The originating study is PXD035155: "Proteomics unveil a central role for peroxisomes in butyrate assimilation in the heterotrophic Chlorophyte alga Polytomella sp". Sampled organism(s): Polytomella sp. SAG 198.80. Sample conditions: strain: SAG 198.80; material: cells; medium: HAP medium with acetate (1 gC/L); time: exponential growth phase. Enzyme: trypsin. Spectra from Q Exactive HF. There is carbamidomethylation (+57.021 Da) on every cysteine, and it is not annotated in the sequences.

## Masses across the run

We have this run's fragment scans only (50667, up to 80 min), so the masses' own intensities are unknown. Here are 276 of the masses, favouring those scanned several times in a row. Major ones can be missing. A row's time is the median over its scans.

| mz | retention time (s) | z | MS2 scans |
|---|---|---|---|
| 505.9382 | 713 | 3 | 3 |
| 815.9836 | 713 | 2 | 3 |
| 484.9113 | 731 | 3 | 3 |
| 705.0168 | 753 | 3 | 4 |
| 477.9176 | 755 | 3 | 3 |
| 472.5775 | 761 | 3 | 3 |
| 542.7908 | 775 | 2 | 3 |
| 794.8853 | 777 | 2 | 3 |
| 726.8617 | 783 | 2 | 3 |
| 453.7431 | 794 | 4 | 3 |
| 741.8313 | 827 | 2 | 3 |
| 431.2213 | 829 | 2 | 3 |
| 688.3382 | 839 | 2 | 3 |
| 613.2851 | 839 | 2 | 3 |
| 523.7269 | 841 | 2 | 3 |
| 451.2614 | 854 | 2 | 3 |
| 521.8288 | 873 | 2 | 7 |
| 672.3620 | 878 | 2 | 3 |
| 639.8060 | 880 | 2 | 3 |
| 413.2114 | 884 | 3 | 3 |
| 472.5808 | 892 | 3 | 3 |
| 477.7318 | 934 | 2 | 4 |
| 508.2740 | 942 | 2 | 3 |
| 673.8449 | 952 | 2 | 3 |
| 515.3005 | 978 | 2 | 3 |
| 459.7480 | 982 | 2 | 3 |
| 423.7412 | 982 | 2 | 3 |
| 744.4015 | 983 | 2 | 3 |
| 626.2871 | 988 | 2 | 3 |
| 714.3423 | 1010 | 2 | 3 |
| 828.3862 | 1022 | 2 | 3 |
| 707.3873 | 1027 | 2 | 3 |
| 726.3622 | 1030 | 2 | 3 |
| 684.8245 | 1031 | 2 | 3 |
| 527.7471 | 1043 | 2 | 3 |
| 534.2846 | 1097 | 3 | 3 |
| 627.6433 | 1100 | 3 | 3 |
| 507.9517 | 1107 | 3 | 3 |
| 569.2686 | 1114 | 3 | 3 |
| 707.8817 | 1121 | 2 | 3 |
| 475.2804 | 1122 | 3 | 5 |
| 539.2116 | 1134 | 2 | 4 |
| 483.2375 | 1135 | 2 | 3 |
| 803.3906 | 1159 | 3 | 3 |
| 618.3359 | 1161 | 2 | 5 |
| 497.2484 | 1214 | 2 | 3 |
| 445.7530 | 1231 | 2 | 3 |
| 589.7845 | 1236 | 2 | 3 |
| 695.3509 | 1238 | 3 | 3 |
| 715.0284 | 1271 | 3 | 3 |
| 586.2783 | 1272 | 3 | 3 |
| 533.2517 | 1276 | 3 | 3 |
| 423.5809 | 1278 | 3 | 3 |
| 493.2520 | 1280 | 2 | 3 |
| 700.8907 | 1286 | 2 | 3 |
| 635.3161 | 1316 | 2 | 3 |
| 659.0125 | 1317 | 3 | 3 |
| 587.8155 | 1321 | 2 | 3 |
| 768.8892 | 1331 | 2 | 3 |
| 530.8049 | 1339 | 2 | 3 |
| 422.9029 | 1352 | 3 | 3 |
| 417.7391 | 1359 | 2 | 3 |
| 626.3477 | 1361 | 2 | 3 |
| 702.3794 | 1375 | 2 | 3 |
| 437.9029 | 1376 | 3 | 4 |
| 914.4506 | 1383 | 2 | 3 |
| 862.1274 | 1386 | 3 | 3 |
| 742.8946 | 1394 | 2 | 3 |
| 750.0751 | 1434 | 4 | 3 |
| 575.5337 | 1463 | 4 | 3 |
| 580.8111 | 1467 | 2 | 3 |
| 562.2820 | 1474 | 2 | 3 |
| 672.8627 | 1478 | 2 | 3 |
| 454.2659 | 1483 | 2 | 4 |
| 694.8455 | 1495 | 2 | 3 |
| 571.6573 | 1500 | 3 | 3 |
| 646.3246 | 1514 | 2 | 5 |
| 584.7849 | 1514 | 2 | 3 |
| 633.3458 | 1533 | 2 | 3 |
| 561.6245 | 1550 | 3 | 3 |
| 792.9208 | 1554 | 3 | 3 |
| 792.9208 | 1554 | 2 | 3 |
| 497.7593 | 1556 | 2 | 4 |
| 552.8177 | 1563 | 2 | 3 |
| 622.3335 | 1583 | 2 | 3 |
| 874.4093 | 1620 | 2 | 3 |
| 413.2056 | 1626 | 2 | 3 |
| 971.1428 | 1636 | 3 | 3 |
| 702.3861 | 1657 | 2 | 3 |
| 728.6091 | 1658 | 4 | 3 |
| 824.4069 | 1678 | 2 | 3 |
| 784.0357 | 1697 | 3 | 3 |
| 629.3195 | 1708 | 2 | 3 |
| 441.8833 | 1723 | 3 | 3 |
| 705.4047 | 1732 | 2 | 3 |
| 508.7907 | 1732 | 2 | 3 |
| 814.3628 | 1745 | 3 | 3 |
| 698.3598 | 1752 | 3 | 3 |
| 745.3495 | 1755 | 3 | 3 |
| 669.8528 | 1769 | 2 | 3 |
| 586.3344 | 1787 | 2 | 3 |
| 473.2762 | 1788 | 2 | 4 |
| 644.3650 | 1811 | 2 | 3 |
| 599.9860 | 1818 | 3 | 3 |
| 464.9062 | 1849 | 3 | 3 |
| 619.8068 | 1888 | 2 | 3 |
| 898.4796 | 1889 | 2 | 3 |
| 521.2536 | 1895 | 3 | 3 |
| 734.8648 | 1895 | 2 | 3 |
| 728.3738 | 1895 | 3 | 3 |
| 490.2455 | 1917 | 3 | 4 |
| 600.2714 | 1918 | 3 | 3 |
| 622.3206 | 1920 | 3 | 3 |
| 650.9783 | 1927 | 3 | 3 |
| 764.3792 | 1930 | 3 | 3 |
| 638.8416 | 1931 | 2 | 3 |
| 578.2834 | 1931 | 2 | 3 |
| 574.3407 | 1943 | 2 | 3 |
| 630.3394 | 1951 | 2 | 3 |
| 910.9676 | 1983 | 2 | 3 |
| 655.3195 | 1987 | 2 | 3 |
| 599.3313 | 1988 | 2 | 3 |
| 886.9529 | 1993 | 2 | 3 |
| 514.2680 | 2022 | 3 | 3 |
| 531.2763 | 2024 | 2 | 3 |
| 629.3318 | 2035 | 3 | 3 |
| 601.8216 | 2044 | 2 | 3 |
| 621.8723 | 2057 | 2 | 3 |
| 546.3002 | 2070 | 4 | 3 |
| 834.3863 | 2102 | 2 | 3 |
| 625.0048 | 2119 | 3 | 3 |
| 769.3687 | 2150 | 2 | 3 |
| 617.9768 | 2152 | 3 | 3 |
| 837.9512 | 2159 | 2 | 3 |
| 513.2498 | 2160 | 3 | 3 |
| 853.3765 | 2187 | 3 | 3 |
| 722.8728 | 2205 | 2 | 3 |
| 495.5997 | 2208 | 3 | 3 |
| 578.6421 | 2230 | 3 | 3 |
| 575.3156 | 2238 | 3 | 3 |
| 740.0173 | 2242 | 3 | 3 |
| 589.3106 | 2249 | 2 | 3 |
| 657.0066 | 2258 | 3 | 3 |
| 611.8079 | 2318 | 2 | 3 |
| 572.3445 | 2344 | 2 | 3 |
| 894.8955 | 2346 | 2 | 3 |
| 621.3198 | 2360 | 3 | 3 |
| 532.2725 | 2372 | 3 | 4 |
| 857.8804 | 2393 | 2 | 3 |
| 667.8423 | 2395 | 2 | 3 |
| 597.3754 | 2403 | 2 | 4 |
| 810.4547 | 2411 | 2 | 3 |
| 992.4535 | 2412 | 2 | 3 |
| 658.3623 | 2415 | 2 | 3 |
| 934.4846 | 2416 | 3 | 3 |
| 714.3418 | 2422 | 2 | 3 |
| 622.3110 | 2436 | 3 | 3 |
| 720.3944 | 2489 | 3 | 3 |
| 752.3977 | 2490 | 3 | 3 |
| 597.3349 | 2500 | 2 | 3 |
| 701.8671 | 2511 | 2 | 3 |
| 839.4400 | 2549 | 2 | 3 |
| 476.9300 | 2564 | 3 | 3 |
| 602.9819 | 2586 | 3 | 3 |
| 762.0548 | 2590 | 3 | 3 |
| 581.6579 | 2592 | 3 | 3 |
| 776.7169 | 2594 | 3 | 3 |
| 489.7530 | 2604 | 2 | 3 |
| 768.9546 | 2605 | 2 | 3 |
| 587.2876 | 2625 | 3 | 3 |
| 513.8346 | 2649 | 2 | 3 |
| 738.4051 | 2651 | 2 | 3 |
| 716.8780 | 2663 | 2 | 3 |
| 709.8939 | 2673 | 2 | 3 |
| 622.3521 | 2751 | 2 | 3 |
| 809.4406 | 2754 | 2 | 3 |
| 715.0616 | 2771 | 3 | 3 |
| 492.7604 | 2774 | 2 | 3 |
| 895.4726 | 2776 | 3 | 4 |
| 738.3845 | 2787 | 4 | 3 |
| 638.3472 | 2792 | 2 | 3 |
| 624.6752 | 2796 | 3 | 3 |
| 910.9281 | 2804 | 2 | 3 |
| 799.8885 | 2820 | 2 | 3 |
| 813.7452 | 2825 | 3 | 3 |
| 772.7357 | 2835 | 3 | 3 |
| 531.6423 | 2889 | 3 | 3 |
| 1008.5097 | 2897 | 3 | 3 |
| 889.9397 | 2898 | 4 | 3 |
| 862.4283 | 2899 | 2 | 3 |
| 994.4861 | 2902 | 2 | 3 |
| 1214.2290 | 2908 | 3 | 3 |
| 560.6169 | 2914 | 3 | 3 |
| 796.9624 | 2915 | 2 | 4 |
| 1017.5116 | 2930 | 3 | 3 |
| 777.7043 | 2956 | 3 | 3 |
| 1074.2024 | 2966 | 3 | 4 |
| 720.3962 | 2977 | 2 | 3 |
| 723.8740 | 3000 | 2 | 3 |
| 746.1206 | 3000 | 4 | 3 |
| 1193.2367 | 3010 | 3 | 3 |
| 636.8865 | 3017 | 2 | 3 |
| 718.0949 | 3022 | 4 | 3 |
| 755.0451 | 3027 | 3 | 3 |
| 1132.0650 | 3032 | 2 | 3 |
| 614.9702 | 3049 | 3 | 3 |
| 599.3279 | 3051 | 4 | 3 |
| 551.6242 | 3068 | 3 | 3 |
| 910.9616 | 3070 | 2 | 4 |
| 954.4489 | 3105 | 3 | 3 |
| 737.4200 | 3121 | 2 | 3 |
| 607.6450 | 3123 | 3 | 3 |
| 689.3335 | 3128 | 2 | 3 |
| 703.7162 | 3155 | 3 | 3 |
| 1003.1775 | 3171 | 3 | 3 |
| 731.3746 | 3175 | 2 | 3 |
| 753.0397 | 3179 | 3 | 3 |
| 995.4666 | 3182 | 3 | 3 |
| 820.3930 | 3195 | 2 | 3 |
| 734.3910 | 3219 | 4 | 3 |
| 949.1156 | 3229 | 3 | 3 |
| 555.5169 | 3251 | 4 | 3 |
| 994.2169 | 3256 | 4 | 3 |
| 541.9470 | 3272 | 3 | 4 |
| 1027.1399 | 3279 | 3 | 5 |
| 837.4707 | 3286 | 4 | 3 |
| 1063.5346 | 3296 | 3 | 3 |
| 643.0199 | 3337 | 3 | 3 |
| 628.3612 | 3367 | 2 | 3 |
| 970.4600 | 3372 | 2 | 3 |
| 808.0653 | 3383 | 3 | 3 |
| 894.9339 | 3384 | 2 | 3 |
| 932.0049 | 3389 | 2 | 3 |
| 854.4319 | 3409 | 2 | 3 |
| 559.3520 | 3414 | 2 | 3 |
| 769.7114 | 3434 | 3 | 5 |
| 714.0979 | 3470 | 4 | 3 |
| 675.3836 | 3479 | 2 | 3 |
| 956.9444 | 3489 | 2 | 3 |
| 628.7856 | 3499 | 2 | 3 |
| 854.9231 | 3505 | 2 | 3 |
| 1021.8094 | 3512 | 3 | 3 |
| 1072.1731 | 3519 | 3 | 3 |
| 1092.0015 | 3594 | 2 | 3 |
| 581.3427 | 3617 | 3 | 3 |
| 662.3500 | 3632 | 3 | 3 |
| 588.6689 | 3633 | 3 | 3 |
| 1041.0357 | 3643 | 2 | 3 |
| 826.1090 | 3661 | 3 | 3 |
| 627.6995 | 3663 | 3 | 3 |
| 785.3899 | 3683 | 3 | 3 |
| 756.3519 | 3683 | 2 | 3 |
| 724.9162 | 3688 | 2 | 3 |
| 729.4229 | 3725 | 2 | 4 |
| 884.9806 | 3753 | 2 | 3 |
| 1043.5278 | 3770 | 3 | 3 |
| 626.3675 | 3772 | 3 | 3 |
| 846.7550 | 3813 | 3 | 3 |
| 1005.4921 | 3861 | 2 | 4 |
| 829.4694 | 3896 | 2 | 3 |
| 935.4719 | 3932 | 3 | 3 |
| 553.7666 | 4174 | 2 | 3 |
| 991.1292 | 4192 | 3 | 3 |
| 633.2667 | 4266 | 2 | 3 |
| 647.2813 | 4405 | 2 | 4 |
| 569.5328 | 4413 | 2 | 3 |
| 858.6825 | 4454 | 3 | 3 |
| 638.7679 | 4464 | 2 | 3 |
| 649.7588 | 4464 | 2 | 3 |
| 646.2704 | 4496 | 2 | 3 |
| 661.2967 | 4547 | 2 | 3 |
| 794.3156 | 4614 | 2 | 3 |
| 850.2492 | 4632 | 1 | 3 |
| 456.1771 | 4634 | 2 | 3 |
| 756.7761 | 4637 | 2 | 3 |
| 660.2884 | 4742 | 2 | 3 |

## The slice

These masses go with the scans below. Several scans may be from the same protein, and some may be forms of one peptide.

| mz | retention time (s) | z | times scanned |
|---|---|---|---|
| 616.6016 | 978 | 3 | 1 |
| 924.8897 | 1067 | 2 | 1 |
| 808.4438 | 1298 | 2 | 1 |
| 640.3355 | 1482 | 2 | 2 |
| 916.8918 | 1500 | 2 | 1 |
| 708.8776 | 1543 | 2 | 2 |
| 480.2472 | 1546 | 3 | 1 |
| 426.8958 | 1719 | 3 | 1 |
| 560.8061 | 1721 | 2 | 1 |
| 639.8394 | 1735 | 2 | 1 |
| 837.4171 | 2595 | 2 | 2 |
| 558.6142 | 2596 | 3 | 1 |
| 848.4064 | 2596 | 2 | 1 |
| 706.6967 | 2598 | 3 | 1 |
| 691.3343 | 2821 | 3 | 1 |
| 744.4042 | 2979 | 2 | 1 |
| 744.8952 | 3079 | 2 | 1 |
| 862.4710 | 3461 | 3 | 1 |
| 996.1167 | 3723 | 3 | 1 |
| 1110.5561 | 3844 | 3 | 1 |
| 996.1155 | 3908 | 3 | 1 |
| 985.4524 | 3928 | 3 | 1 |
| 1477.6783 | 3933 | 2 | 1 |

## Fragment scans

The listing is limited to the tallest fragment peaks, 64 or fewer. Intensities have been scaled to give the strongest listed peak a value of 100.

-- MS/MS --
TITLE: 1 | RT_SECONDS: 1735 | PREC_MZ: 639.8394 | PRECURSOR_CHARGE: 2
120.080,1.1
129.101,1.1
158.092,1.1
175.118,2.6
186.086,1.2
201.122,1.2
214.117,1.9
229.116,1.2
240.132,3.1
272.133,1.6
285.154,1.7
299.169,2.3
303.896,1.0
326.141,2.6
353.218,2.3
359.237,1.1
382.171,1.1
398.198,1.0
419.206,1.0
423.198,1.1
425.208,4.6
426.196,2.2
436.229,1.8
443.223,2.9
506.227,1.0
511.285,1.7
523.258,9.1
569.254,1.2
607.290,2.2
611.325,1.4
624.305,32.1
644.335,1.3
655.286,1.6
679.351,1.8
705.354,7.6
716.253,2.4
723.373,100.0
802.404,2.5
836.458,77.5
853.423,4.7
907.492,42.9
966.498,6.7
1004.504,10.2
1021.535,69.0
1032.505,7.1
Match: GTVNAIVTSFNR
Assignment confidence: high, 99%
From: Aconitate hydratase (PPAR00522_LOCUS18565, A0A7S0YT76, Polytomella parva)
Explained peaks:
175.118: y1
436.229: y3
523.258: y4
624.305: y5
723.373: y6
836.458: y7
907.492: y8
1021.535: y9
611.325: y11^2
443.223: b5
158.092: y1-17
272.133: y2-17
506.227: y4-17
1004.504: y9-17
240.132: b3-18
425.208: b5-18
426.196: b5-17
186.086: internal-NA
201.122: internal-TV
214.117: internal-VN
285.154: internal-VNA
299.169: internal-NAI
120.080: immonium F

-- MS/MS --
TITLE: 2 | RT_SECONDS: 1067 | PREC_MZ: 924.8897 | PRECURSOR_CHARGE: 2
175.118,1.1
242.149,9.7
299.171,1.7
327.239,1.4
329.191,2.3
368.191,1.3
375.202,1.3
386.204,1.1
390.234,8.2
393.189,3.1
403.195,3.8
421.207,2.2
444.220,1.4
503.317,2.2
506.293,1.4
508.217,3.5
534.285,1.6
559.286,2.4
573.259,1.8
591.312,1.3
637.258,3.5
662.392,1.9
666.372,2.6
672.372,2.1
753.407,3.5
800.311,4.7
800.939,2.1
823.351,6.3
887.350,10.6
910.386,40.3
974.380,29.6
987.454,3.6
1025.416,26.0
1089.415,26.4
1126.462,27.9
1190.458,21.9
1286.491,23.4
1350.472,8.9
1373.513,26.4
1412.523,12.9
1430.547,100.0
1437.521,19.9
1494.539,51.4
Match: AGLIGSCTN[Deamidated]SSYEDM[Oxidation]AR
Assignment confidence: high, 99%
From: Aconitate hydratase (PPAR00522_LOCUS18565, A0A7S0YT76, Polytomella parva)
Explained peaks:
175.118: y1
393.189: y3
508.217: y4
637.258: y5
800.311: y6
887.350: y7
974.380: y8
1089.415: y9
1190.458: y10
1350.472: y11
1437.521: y12
1494.539: y13
242.149: b3
329.191: y3-64
444.220: y4-64
573.259: y5-64
823.351: y7-64
910.386: y8-64
1025.416: y9-64
1126.462: y10-64
1286.491: y11-64
1373.513: y12-64
1430.547: y13-64

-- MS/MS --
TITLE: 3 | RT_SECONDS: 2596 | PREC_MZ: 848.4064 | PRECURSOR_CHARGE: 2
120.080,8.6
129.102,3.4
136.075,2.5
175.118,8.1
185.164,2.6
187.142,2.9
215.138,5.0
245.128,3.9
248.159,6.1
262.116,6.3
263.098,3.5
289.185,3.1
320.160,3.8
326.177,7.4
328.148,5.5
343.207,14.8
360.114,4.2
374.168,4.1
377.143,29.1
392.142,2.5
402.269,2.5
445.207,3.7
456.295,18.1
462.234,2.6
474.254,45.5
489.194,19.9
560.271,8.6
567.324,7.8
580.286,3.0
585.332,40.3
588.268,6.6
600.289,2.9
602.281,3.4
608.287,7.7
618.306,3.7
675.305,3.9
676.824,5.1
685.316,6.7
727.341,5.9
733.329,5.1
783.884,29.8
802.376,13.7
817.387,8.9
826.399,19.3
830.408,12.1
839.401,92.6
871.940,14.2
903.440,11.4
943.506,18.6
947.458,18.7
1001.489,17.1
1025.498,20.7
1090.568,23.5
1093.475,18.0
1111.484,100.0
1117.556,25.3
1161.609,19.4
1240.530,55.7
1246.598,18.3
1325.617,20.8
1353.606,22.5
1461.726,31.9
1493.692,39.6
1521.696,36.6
Match: EITLESPFGDELPAR + a sodium ion in place of a proton (+21.982 Da) (site open)
Assignment confidence: fairly high, 90%
From: Aconitate hydratase (PPAR00522_LOCUS18565, A0A7S0YT76, Polytomella parva)
Explained peaks:
175.118: y1
343.207: y3
456.295: y4
585.332: y5
1001.489: y9
676.824: y12^2
727.341: y13^2
783.884: y14^2
608.287: b5
1111.484: b10
1240.530: b11
1353.606: b12
1521.696: b14
326.177: y3-17
567.324: y5-18
1093.475: b10-18
215.138: a2
1325.617: a12
839.401: parent-18^2
245.128: internal-PF
120.080: immonium F

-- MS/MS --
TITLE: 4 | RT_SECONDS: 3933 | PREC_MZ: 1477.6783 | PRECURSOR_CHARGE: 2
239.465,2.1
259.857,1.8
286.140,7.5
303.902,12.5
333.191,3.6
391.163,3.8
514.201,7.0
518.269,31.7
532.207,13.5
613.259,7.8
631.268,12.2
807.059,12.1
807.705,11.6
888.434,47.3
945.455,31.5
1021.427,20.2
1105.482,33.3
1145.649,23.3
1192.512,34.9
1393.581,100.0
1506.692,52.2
Match: DGIMDVFDQIGGTVLSNSCGPCIGQWK
Assignment confidence: fairly high, 90%
From: Aconitate hydratase (PPAR00522_LOCUS18565, A0A7S0YT76, Polytomella parva)
Explained peaks:
333.191: y2
518.269: y4
888.434: y7
945.455: y8
1105.482: y9
1192.512: y10
1393.581: y12
1506.692: y13
286.140: b3
532.207: b5
631.268: b6
1021.427: b9
514.201: b5-18
613.259: b6-18

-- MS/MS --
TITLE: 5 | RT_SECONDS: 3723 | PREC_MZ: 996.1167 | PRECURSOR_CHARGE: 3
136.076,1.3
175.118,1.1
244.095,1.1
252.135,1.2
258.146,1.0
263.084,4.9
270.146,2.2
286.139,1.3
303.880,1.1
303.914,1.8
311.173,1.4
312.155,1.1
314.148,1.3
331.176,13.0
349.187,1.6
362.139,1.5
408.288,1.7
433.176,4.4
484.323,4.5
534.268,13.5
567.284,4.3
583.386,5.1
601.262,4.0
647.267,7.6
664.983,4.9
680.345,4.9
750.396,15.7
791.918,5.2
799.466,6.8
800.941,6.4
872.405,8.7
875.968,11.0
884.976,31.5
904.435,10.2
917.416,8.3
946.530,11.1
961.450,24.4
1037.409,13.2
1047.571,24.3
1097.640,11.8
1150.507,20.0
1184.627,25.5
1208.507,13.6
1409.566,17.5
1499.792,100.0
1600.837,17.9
Match: DGIM[Oxidation]DVFDQIGGTVLSNSCGPCIGQW[Oxidation]K
Assignment confidence: low, 40%
From: Aconitate hydratase (PPAR00522_LOCUS18565, A0A7S0YT76, Polytomella parva), if the peptide is right
Explained peaks:
349.187: y2
534.268: y4
904.435: y7
961.450: y8
1208.507: y10
1409.566: y12
286.139: b3
433.176: b4
647.267: b6
1037.409: b9
1150.507: b10
331.176: y2-18
258.146: a3
362.139: internal-M[Oxidation]DV

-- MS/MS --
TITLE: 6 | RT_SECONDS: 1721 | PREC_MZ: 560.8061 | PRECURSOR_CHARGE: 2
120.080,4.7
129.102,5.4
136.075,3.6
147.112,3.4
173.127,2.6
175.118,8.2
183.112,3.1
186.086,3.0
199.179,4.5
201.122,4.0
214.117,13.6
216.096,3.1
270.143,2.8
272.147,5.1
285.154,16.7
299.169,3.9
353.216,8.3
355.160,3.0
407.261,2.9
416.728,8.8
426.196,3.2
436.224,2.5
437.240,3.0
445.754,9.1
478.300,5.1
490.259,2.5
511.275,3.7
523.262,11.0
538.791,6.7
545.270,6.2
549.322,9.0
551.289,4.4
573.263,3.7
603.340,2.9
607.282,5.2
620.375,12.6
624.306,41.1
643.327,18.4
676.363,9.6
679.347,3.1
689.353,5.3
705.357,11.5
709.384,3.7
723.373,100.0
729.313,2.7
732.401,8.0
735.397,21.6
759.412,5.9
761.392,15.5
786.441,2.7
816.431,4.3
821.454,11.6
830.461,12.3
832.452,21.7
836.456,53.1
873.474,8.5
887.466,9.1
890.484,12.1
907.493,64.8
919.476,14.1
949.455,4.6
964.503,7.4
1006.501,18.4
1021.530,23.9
Against scan 1, the neutral mass is about 158.07 Da lighter. Recurring here: scan 1's y1, y3, y4, y5, y6, y7, y8 and y9. Moved by the same mass: scan 1's b5 to 285.154 (b3 here).
Match: VNAIVTSFNR
Assignment confidence: high, 99%
From: Aconitate hydratase (PPAR00522_LOCUS18565, A0A7S0YT76, Polytomella parva)
Explained peaks:
175.118: y1
436.224: y3
523.262: y4
624.306: y5
723.373: y6
836.456: y7
907.493: y8
1021.530: y9
511.275: y9^2
214.117: b2
285.154: b3
832.452: b8
607.282: y5-17
705.357: y6-18
173.127: internal-VT-28
183.112: internal-VT-18
186.086: internal-NA
201.122: internal-VT
299.169: internal-NAI
120.080: immonium F

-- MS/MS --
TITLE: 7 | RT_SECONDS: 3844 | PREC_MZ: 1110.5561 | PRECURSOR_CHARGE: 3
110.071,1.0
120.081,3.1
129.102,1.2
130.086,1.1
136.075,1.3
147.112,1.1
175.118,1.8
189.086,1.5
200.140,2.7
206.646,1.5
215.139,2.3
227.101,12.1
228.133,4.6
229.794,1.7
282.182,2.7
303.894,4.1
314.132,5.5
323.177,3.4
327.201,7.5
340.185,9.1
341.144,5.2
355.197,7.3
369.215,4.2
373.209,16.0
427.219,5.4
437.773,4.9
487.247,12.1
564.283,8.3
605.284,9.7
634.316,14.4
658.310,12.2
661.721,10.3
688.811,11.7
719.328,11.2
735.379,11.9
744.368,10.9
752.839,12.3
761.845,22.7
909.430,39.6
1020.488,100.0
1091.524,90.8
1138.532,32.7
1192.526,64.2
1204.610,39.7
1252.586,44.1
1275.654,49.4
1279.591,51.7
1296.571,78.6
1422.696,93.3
Match: QDGNPATHAFVASPEIVTAFAIAGDLTFNPEK with an M+1 precursor
Assignment confidence: fairly high, 90%
From: Aconitate hydratase (PPAR00522_LOCUS18565, A0A7S0YT76, Polytomella parva)
Explained peaks:
147.112: y1
373.209: y3
487.247: y4
634.316: y5
1020.488: y9
1091.524: y10
1204.610: y11
1275.654: y12
1422.696: y13
1138.532: b11
605.284: b12^2
1296.571: b13
761.845: b15^2
129.102: y1-18
130.086: y1-17
355.197: y3-18
1192.526: b12-17
688.811: b14-17^2
752.839: b15-18^2
909.430: b18-18^2
215.139: internal-LT
227.101: internal-PE
314.132: internal-SPE
340.185: internal-PEI
341.144: internal-NPE
427.219: internal-SPEI
110.071: immonium H
120.081: immonium F

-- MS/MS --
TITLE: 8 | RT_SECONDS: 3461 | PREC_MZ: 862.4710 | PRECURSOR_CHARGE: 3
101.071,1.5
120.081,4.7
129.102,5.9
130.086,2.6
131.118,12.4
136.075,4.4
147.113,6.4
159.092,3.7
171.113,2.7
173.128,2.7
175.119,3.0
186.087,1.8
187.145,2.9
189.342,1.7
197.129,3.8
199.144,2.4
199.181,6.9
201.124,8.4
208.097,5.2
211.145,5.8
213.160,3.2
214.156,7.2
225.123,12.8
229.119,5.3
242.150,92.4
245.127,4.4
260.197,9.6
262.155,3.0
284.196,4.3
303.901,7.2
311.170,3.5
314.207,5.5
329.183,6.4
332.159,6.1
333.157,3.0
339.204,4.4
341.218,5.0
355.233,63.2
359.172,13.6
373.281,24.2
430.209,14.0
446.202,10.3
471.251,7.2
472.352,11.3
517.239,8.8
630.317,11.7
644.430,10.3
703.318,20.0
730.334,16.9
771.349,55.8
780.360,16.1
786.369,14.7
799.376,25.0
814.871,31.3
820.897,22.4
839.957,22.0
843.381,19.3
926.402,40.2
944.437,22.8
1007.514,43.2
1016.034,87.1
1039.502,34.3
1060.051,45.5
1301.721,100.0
Match: LQLLSPFNAWNGKDIEDATVLIK
Assignment confidence: fairly high, 90%
From: Aconitate hydratase (PPAR00522_LOCUS18565, A0A7S0YT76, Polytomella parva)
Explained peaks:
147.113: y1
260.197: y2
373.281: y3
187.145: y3^2
472.352: y4
644.430: y6
1301.721: y12
1016.034: y18^2
242.150: b2
355.233: b3
129.102: y1-18
130.086: y1-17
314.207: y6-17^2
1007.514: y18-17^2
225.123: b2-17
214.156: a2
173.128: internal-LS-28
186.087: internal-NA
201.124: internal-LS
213.160: internal-VL
229.119: internal-DI
245.127: internal-PF
332.159: internal-SPF
333.157: internal-FNA
359.172: internal-PFN
430.209: internal-PFNA
446.202: internal-SPFN
730.334: internal-PFNAWN
101.071: immonium Q
120.081: immonium F
159.092: immonium W

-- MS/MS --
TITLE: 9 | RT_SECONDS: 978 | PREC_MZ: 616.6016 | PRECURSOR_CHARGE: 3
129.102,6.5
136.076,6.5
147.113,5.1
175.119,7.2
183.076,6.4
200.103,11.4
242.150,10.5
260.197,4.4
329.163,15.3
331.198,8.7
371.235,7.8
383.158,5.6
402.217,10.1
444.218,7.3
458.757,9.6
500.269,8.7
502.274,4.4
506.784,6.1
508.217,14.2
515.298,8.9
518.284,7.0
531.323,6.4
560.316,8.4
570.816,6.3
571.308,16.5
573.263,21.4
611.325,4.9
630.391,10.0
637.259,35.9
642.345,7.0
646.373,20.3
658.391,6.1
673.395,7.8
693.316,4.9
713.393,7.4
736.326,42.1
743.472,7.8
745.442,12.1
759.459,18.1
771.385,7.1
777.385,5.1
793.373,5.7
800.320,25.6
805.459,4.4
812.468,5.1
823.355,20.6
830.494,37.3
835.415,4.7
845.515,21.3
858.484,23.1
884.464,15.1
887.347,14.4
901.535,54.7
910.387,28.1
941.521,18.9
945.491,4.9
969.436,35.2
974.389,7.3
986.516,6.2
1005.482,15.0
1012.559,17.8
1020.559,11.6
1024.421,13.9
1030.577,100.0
Against scan 2, this peptide measures about 0.98 Da lighter. Shared peaks include scan 2's b3, y1, y4, y5, y6, y7 and y8.
Match: AGLIGSCTNSSYEDM[Oxidation]AR
Assignment confidence: fairly high, 90%
From: Aconitate hydratase (PPAR00522_LOCUS18565, A0A7S0YT76, Polytomella parva)
Explained peaks:
175.119: y1
508.217: y4
637.259: y5
800.320: y6
887.347: y7
974.389: y8
242.150: b3
444.218: y4-64
573.263: y5-64
736.326: y6-64
823.355: y7-64
910.387: y8-64
136.076: immonium Y

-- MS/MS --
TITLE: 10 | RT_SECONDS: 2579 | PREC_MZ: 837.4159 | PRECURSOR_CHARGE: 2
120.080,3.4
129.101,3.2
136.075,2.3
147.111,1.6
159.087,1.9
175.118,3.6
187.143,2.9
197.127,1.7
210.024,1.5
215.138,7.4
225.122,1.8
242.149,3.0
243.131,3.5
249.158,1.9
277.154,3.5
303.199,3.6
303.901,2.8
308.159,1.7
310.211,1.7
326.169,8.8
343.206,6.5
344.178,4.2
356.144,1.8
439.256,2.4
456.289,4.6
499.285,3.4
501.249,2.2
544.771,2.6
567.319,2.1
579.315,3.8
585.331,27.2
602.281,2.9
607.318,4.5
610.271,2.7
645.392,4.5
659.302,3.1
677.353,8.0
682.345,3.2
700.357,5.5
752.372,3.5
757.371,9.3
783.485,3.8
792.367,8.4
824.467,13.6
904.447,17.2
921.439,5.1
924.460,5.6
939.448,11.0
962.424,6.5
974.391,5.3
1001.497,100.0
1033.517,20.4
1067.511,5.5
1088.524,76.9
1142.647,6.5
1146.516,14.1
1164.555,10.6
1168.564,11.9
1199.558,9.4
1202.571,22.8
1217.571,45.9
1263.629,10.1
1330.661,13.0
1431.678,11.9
Relative to scan 3, the neutral mass is about 21.98 Da lighter. Shared peaks include scan 3's y1, y3, y4, y5 and y9.
Match: EITLESPFGDELPAR
Assignment confidence: high, 99%
From: Aconitate hydratase (PPAR00522_LOCUS18565, A0A7S0YT76, Polytomella parva)
Explained peaks:
175.118: y1
343.206: y3
456.289: y4
585.331: y5
700.357: y6
757.371: y7
904.447: y8
1001.497: y9
501.249: y9^2
1088.524: y10
544.771: y10^2
1217.571: y11
1330.661: y12
1431.678: y13
243.131: b2
344.178: b3
567.319: y5-18
682.345: y6-18
1199.558: y11-18
225.122: b2-18
326.169: b3-18
439.256: b4-18
752.372: b7-18
215.138: a2
659.302: internal-PFGDEL
120.080: immonium F

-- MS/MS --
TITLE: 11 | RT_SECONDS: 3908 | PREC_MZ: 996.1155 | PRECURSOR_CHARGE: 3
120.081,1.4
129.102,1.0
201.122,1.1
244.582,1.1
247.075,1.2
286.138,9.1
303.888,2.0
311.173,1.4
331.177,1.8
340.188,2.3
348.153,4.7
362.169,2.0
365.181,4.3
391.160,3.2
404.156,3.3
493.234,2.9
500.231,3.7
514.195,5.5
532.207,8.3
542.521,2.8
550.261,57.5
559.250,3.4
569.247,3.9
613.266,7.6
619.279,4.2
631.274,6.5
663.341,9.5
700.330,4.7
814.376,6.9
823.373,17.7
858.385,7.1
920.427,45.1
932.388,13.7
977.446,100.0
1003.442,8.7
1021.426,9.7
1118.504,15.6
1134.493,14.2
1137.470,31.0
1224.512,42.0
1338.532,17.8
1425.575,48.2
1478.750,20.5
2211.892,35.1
Against scan 4, this peptide measures about 31.98 Da heavier. The peaks in common include that scan's b3, b5, b6 and b9. Shifted by that mass: that scan's y2 to 365.181, y4 to 550.261, y7 to 920.427, y8 to 977.446, y9 to 1137.470.
Match: DGIMDVFDQIGGTVLSNSCGPCIGQW[Dioxidation]K
Assignment confidence: fairly high, 90%
From: Aconitate hydratase (PPAR00522_LOCUS18565, A0A7S0YT76, Polytomella parva)
Explained peaks:
365.181: y2
493.234: y3
550.261: y4
663.341: y5
823.373: y6
920.427: y7
977.446: y8
1137.470: y9
569.247: y9^2
1224.512: y10
1338.532: y11
1425.575: y12
286.138: b3
532.207: b5
631.274: b6
1021.426: b9
1134.493: b10
129.102: y1-18
348.153: y2-17
514.195: b5-18
613.266: b6-18
201.122: internal-TV
247.075: internal-MD
362.169: internal-DVF
391.160: internal-FDQ
404.156: internal-GQW[Dioxidation]
120.081: immonium F

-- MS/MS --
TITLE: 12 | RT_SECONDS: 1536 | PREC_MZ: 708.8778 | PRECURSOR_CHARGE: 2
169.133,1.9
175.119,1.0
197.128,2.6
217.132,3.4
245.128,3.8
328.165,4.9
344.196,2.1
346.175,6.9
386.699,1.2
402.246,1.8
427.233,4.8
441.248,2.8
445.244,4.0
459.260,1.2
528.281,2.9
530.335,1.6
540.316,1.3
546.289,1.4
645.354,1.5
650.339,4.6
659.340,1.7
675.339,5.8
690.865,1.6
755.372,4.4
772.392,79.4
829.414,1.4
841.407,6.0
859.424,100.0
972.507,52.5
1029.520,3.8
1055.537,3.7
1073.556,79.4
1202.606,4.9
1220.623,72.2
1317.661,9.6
Match: VPFTISPGSEQVR
Assignment confidence: high, 99%
From: Aconitate hydratase (PPAR00522_LOCUS18565, A0A7S0YT76, Polytomella parva)
Explained peaks:
175.119: y1
402.246: y3
675.339: y6
772.392: y7
386.699: y7^2
859.424: y8
972.507: y9
1073.556: y10
1220.623: y11
659.340: y12^2
197.128: b2
344.196: b3
445.244: b4
645.354: b6
755.372: y7-17
841.407: y8-18
1055.537: y10-18
528.281: y10-18^2
1202.606: y11-18
650.339: y12-18^2
427.233: b4-18
540.316: b5-18
169.133: a2
217.132: internal-PF-28
245.128: internal-PF
328.165: internal-PFT-18
346.175: internal-PFT
459.260: internal-PFTI
546.289: internal-PFTIS

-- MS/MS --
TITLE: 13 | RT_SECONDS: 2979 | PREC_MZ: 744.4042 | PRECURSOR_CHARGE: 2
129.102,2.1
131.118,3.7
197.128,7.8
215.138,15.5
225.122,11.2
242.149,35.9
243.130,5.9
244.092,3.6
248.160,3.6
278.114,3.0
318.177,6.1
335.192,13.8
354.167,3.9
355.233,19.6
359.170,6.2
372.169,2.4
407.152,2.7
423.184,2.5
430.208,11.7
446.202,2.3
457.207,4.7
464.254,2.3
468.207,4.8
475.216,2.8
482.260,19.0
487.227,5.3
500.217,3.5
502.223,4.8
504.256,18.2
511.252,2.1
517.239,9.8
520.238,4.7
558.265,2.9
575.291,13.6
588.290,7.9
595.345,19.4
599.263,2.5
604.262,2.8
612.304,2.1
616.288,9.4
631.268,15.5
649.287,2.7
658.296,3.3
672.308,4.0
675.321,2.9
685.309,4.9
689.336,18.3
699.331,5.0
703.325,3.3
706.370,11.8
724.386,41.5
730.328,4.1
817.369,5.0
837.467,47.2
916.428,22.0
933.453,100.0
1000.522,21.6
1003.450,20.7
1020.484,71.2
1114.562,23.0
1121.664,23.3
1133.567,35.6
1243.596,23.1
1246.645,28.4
Match: LQLLSPFNAWNGK
Assignment confidence: high, 99%
From: Aconitate hydratase (PPAR00522_LOCUS18565, A0A7S0YT76, Polytomella parva)
Explained peaks:
318.177: y3
504.256: y4
575.291: y5
689.336: y6
933.453: y8
1020.484: y9
1133.567: y10
1246.645: y11
242.149: b2
355.233: b3
129.102: y1-18
487.227: y4-17
558.265: y5-17
672.308: y6-17
916.428: y8-17
1003.450: y9-17
225.122: b2-17
359.170: internal-PFN
430.208: internal-PFNA
446.202: internal-SPFN
616.288: internal-PFNAW
730.328: internal-PFNAWN
Probable co-eluting peptide: ELENYIELFSTK (2+), giving y2 248.160, y3 335.192, y4 482.260, y5 595.345, y6 724.386, y7 837.467

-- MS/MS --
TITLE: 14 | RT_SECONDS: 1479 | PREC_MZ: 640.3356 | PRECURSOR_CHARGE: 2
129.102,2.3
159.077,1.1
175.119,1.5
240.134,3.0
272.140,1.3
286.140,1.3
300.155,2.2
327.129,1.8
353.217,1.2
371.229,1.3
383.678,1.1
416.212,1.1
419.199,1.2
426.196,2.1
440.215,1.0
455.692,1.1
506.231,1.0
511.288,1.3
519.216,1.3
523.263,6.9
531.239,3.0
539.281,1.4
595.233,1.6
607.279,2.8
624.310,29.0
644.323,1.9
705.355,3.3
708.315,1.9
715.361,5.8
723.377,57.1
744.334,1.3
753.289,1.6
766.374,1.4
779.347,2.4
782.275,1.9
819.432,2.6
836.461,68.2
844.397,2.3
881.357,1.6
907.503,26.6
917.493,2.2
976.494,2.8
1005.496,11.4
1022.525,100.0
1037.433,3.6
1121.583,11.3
Compared with scan 1, this peptide measures about 0.99 Da heavier. The peaks in common include scan 1's y1, y4, y5, y6, y7 and y8. Shifted by that mass: that scan's y9 to 1022.525.
Match: GTVN[Deamidated]AIVTSFNR
Assignment confidence: high, 99%
From: Aconitate hydratase (PPAR00522_LOCUS18565, A0A7S0YT76, Polytomella parva)
Explained peaks:
175.119: y1
523.263: y4
624.310: y5
723.377: y6
836.461: y7
907.503: y8
1022.525: y9
159.077: b2
419.199: y3-17
506.231: y4-17
607.279: y5-17
819.432: y7-17
1005.496: y9-17
240.134: b3-18
426.196: b5-18
539.281: b6-18
286.140: internal-VN[Deamidated]A
300.155: internal-N[Deamidated]AI

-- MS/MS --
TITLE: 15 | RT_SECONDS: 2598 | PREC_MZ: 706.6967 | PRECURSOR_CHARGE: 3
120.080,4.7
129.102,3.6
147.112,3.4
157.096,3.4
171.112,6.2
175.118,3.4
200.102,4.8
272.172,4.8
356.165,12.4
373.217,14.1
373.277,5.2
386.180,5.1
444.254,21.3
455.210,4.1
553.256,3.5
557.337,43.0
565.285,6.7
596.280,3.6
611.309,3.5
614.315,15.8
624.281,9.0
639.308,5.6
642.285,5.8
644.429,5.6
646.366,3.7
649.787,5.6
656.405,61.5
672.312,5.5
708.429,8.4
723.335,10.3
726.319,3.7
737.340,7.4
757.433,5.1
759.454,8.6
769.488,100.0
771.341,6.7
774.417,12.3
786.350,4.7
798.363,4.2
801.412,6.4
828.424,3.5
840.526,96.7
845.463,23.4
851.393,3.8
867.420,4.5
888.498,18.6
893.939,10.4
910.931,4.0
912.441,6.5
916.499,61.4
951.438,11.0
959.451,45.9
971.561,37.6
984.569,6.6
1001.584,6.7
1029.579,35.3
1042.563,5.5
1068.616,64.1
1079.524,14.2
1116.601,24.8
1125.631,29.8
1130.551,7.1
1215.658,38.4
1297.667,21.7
Compared with scan 8, the neutral mass is about 467.32 Da lighter. The peaks in common include scan 8's y1, y3 and y6.
Match: SPFNAWNGKDIEDATVLIK
Assignment confidence: fairly high, 90%
From: Aconitate hydratase (PPAR00522_LOCUS18565, A0A7S0YT76, Polytomella parva)
Explained peaks:
147.112: y1
373.277: y3
644.429: y6
759.454: y7
888.498: y8
1001.584: y9
1116.601: y10
801.412: y14^2
129.102: y1-18
828.424: y15-17^2
157.096: a2
120.080: immonium F

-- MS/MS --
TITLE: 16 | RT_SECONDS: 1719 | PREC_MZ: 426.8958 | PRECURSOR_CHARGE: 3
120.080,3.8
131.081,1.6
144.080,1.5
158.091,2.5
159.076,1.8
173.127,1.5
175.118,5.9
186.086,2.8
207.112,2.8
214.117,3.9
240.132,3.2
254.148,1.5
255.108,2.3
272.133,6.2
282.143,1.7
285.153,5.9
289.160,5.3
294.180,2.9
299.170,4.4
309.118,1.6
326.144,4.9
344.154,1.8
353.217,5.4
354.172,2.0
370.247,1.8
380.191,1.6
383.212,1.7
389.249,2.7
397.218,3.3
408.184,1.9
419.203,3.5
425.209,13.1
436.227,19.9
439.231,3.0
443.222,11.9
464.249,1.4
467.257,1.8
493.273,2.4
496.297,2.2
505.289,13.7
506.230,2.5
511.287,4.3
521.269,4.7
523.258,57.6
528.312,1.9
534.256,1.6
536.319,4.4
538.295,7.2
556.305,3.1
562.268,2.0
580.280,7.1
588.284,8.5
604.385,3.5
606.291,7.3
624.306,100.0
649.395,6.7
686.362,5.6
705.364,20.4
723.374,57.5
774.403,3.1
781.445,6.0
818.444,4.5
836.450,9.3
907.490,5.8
The same neutral mass as scan 1, in a different charge state and at about the same time. Shared peaks include scan 1's b5, y1, y3, y4, y5, y6, y7 and y8.
Match: GTVNAIVTSFNR
Assignment confidence: high, 99%
From: Aconitate hydratase (PPAR00522_LOCUS18565, A0A7S0YT76, Polytomella parva)
Explained peaks:
175.118: y1
289.160: y2
436.227: y3
523.258: y4
624.306: y5
723.374: y6
836.450: y7
907.490: y8
159.076: b2
443.222: b5
556.305: b6
158.091: y1-17
272.133: y2-17
419.203: y3-17
506.230: y4-17
606.291: y5-18
705.364: y6-18
818.444: y7-18
240.132: b3-18
354.172: b4-18
425.209: b5-18
538.295: b6-18
131.081: a2
528.312: a6
186.086: internal-NA
214.117: internal-VN
285.153: internal-VNA
299.170: internal-NAI
120.080: immonium F

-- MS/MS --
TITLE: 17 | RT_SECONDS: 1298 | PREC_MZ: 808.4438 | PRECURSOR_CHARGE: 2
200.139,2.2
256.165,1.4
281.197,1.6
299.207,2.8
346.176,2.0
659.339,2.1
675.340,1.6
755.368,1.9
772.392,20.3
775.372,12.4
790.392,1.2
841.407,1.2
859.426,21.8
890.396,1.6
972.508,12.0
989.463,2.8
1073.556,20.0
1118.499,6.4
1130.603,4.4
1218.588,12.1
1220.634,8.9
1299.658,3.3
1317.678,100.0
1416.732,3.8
Against scan 12, the neutral mass is about 199.13 Da heavier. Shared peaks include scan 12's y6, y7, y8, y9, y10, y11 and y12^2.
Match: AKVPFTISPGSEQVR
Assignment confidence: high, 99%
From: Aconitate hydratase (PPAR00522_LOCUS18565, A0A7S0YT76, Polytomella parva)
Explained peaks:
675.340: y6
772.392: y7
859.426: y8
972.508: y9
1073.556: y10
1220.634: y11
1317.678: y12
659.339: y12^2
1416.732: y13
200.139: b2
299.207: b3
755.368: y7-17
841.407: y8-18
1299.658: y12-18
281.197: b3-18
346.176: internal-PFT

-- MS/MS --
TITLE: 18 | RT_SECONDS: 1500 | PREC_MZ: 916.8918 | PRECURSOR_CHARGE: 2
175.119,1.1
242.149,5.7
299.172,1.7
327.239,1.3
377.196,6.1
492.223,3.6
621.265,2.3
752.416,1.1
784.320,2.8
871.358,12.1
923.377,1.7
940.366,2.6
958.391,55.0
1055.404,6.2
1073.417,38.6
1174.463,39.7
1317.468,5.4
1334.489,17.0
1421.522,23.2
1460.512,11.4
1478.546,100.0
Compared with scan 2, the neutral mass is about 16.00 Da lighter. Recurring here: scan 2's b3 and y1. Moved by the same mass: scan 2's y3 to 377.196, y4 to 492.223, y5 to 621.265, y6 to 784.320, y7 to 871.358.
Match: AGLIGSCTN[Deamidated]SSYEDMAR
Assignment confidence: high, 99%
From: Aconitate hydratase (PPAR00522_LOCUS18565, A0A7S0YT76, Polytomella parva)
Explained peaks:
175.119: y1
377.196: y3
492.223: y4
621.265: y5
784.320: y6
871.358: y7
958.391: y8
1073.417: y9
1174.463: y10
1334.489: y11
1421.522: y12
1478.546: y13
242.149: b3
1055.404: y9-18
1317.468: y11-17

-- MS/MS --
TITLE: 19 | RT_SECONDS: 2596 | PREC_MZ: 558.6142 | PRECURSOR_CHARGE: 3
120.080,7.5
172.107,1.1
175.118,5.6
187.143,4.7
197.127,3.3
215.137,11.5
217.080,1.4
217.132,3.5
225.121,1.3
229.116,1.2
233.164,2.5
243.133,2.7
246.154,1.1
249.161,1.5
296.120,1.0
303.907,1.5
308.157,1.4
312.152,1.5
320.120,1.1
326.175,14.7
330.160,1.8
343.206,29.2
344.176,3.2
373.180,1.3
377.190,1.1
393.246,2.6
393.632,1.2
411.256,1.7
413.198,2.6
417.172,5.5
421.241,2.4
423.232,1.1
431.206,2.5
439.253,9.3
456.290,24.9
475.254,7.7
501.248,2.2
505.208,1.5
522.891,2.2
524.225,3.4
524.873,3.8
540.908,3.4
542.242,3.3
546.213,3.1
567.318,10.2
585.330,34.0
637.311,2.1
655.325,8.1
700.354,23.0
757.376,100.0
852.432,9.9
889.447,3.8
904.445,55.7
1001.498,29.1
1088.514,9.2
Same neutral mass as scan 10, at another charge and at about the same time. Recurring here: that scan's y3, y4, y5, y6, y7, y8, y9 and y9^2.
Match: EITLESPFGDELPAR
Assignment confidence: high, 99%
From: Aconitate hydratase (PPAR00522_LOCUS18565, A0A7S0YT76, Polytomella parva)
Explained peaks:
175.118: y1
246.154: y2
343.206: y3
172.107: y3^2
456.290: y4
585.330: y5
700.354: y6
757.376: y7
904.445: y8
1001.498: y9
501.248: y9^2
243.133: b2
344.176: b3
567.318: y5-18
225.121: b2-18
439.253: b4-18
655.325: b6-18
215.137: a2
217.080: internal-ES
320.120: internal-FGD
417.172: internal-PFGD
546.213: internal-PFGDE
120.080: immonium F

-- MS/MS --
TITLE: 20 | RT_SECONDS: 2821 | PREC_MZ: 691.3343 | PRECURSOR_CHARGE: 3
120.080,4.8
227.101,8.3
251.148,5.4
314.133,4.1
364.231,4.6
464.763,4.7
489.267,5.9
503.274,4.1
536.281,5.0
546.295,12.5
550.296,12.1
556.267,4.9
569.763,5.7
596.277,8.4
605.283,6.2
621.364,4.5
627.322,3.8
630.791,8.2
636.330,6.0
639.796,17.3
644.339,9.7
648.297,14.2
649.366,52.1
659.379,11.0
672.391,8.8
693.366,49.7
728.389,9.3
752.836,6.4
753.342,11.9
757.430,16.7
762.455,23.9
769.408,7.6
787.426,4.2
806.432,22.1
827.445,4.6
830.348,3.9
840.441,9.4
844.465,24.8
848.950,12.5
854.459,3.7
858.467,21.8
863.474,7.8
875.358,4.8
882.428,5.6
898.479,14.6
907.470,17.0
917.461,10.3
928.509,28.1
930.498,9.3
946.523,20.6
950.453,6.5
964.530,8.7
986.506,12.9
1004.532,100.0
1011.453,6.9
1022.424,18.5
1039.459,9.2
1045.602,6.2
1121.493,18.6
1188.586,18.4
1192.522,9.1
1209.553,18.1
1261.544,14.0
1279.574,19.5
Match: QDGNPATHAFVASPEIVTAF
Assignment confidence: low, 60%
From: Aconitate hydratase (PPAR00522_LOCUS18565, A0A7S0YT76, Polytomella parva), if the peptide is right
Explained peaks:
1039.459: b10
569.763: b11^2
1209.553: b12
605.283: b12^2
875.358: b9-17
1022.424: b10-17
1121.493: b11-17
1192.522: b12-17
596.277: b12-18^2
1279.574: b13-17
639.796: b13-18^2
752.836: b15-18^2
753.342: b15-17^2
120.080: immonium F

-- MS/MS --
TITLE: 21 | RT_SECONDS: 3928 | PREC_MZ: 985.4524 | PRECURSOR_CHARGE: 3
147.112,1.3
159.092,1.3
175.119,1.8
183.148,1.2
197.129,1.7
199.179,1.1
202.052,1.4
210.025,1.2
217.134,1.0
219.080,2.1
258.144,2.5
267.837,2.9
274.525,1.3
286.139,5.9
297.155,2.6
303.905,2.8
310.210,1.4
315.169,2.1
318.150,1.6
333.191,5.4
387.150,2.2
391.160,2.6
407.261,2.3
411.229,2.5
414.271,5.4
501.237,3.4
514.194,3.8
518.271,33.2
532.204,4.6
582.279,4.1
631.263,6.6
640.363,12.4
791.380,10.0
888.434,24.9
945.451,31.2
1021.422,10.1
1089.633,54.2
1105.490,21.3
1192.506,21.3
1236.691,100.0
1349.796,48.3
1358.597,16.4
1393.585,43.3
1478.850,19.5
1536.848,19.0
The same neutral mass as scan 4, in a different charge state and at about the same time. The peaks in common include that scan's b9, y2, y4, y7, y8, y9, y10 and y12.
Match: DGIMDVFDQIGGTVLSNSCGPCIGQWK
Assignment confidence: high, 99%
From: Aconitate hydratase (PPAR00522_LOCUS18565, A0A7S0YT76, Polytomella parva)
Explained peaks:
147.112: y1
333.191: y2
518.271: y4
791.380: y6
888.434: y7
945.451: y8
1105.490: y9
1192.506: y10
1393.585: y12
286.139: b3
532.204: b5
631.263: b6
1021.422: b9
501.237: y4-17
514.194: b5-18
258.144: a3
391.160: internal-FDQ
159.092: immonium W

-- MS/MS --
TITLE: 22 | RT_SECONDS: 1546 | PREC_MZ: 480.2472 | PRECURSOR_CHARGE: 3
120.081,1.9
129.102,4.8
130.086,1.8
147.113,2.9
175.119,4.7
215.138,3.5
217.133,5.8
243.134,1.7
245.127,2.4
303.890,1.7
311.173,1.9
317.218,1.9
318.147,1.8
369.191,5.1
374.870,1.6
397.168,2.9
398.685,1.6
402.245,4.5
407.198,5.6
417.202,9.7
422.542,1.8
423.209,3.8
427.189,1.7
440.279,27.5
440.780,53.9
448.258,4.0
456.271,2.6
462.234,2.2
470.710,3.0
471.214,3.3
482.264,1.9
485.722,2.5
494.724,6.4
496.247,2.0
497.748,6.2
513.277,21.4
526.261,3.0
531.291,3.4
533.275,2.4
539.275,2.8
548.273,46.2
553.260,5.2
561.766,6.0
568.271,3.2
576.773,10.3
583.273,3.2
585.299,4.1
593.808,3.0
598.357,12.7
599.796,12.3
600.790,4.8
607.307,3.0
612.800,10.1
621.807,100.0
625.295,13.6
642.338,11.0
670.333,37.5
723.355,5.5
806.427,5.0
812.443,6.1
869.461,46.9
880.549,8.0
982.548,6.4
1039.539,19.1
Relative to scan 12, this peptide measures about 21.98 Da heavier. The peaks in common include scan 12's y1 and y3. Shifted by that mass, divided by the ion's charge: scan 12's y12^2 to 670.333.
Match: VPFTISPGSEQVR, carrying a sodium ion in place of a proton (+21.982 Da) at an undetermined site
Assignment confidence: fairly high, 90%
From: Aconitate hydratase (PPAR00522_LOCUS18565, A0A7S0YT76, Polytomella parva)
Explained peaks:
175.119: y1
402.245: y3
497.748: y9^2
548.273: y10^2
621.807: y11^2
670.333: y12^2
612.800: y11-18^2
120.081: immonium F

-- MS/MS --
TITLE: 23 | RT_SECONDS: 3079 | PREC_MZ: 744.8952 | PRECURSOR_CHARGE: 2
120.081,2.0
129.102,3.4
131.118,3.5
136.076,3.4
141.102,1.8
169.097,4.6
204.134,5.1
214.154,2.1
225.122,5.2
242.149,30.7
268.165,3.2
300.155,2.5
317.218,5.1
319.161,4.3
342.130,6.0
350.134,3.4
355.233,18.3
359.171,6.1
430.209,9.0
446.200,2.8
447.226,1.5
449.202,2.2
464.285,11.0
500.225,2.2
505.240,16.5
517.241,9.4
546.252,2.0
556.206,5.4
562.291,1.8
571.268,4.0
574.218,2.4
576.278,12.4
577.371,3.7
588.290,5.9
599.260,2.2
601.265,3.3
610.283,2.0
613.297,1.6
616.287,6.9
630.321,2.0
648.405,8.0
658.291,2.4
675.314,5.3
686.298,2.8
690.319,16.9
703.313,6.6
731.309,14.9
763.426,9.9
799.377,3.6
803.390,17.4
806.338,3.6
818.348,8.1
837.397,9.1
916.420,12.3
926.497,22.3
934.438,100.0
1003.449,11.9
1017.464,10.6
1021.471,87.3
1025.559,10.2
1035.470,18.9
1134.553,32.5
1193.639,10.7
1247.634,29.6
Relative to scan 13, the neutral mass is about 0.98 Da heavier. Shared peaks include scan 13's b2 and b3. Moved by the same mass: scan 13's y3 to 319.161, y4 to 505.240, y5 to 576.278, y6 to 690.319, y8 to 934.438.
Match: LQLLSPFNAWN[Deamidated]GK
Assignment confidence: high, 99%
From: Aconitate hydratase (PPAR00522_LOCUS18565, A0A7S0YT76, Polytomella parva)
Explained peaks:
204.134: y2
319.161: y3
505.240: y4
576.278: y5
690.319: y6
934.438: y8
1021.471: y9
1134.553: y10
1247.634: y11
242.149: b2
355.233: b3
129.102: y1-18
225.122: b2-17
214.154: a2
359.171: internal-PFN
430.209: internal-PFNA
446.200: internal-SPFN
616.287: internal-PFNAW
731.309: internal-PFNAWN[Deamidated]
120.081: immonium F

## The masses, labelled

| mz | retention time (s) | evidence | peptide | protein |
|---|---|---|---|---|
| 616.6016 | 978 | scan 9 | AGLIGSCTNSSYEDM[Oxidation]AR | Aconitate hydratase (A0A7S0YT76) |
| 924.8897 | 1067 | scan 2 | AGLIGSCTN[Deamidated]SSYEDM[Oxidation]AR | Aconitate hydratase (A0A7S0YT76) |
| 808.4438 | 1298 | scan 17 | AKVPFTISPGSEQVR | Aconitate hydratase (A0A7S0YT76) |
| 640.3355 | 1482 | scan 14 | GTVN[Deamidated]AIVTSFNR | Aconitate hydratase (A0A7S0YT76) |
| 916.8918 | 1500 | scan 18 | AGLIGSCTN[Deamidated]SSYEDMAR | Aconitate hydratase (A0A7S0YT76) |
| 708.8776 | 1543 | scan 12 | VPFTISPGSEQVR | Aconitate hydratase (A0A7S0YT76) |
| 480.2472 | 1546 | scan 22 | VPFTISPGSEQVR plus a sodium ion in place of a proton (+21.982 Da), site not determined | Aconitate hydratase (A0A7S0YT76) |
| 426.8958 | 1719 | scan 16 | GTVNAIVTSFNR | Aconitate hydratase (A0A7S0YT76) |
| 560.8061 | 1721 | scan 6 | VNAIVTSFNR | Aconitate hydratase (A0A7S0YT76) |
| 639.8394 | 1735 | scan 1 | GTVNAIVTSFNR | Aconitate hydratase (A0A7S0YT76) |
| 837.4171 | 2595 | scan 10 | EITLESPFGDELPAR | Aconitate hydratase (A0A7S0YT76) |
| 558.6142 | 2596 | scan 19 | EITLESPFGDELPAR | Aconitate hydratase (A0A7S0YT76) |
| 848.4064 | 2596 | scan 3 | EITLESPFGDELPAR and a sodium ion in place of a proton (+21.982 Da), position not fixed by the fragments | Aconitate hydratase (A0A7S0YT76) |
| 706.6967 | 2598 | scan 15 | SPFNAWNGKDIEDATVLIK | Aconitate hydratase (A0A7S0YT76) |
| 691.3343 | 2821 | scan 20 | QDGNPATHAFVASPEIVTAF (uncertain) | Aconitate hydratase (A0A7S0YT76), if the peptide is right |
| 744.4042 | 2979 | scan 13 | LQLLSPFNAWNGK | Aconitate hydratase (A0A7S0YT76) |
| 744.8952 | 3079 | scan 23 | LQLLSPFNAWN[Deamidated]GK | Aconitate hydratase (A0A7S0YT76) |
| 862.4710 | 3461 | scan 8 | LQLLSPFNAWNGKDIEDATVLIK | Aconitate hydratase (A0A7S0YT76) |
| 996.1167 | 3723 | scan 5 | DGIM[Oxidation]DVFDQIGGTVLSNSCGPCIGQW[Oxidation]K (only a guess) | Aconitate hydratase (A0A7S0YT76), if the peptide is right |
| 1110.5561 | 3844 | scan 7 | QDGNPATHAFVASPEIVTAFAIAGDLTFNPEK with an M+1 precursor | Aconitate hydratase (A0A7S0YT76) |
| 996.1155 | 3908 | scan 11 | DGIMDVFDQIGGTVLSNSCGPCIGQW[Dioxidation]K | Aconitate hydratase (A0A7S0YT76) |
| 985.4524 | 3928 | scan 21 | DGIMDVFDQIGGTVLSNSCGPCIGQWK | Aconitate hydratase (A0A7S0YT76) |
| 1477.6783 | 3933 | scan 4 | DGIMDVFDQIGGTVLSNSCGPCIGQWK | Aconitate hydratase (A0A7S0YT76) |

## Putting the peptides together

- Scans 1, 2, 3, 4, 6, 7, 8, 9, 10, 11, 12, 13, 14, 15, 16, 17, 18, 19, 21, 22 and 23: 11 peptides of Aconitate hydratase (PPAR00522_LOCUS18565, A0A7S0YT76, Polytomella parva). These scans cover residues 25-41, 56-70, 76-102, 109-120, 126-157, 167-181 and 213-235 of its 433 residues. Scans 5 and 20 may belong here too.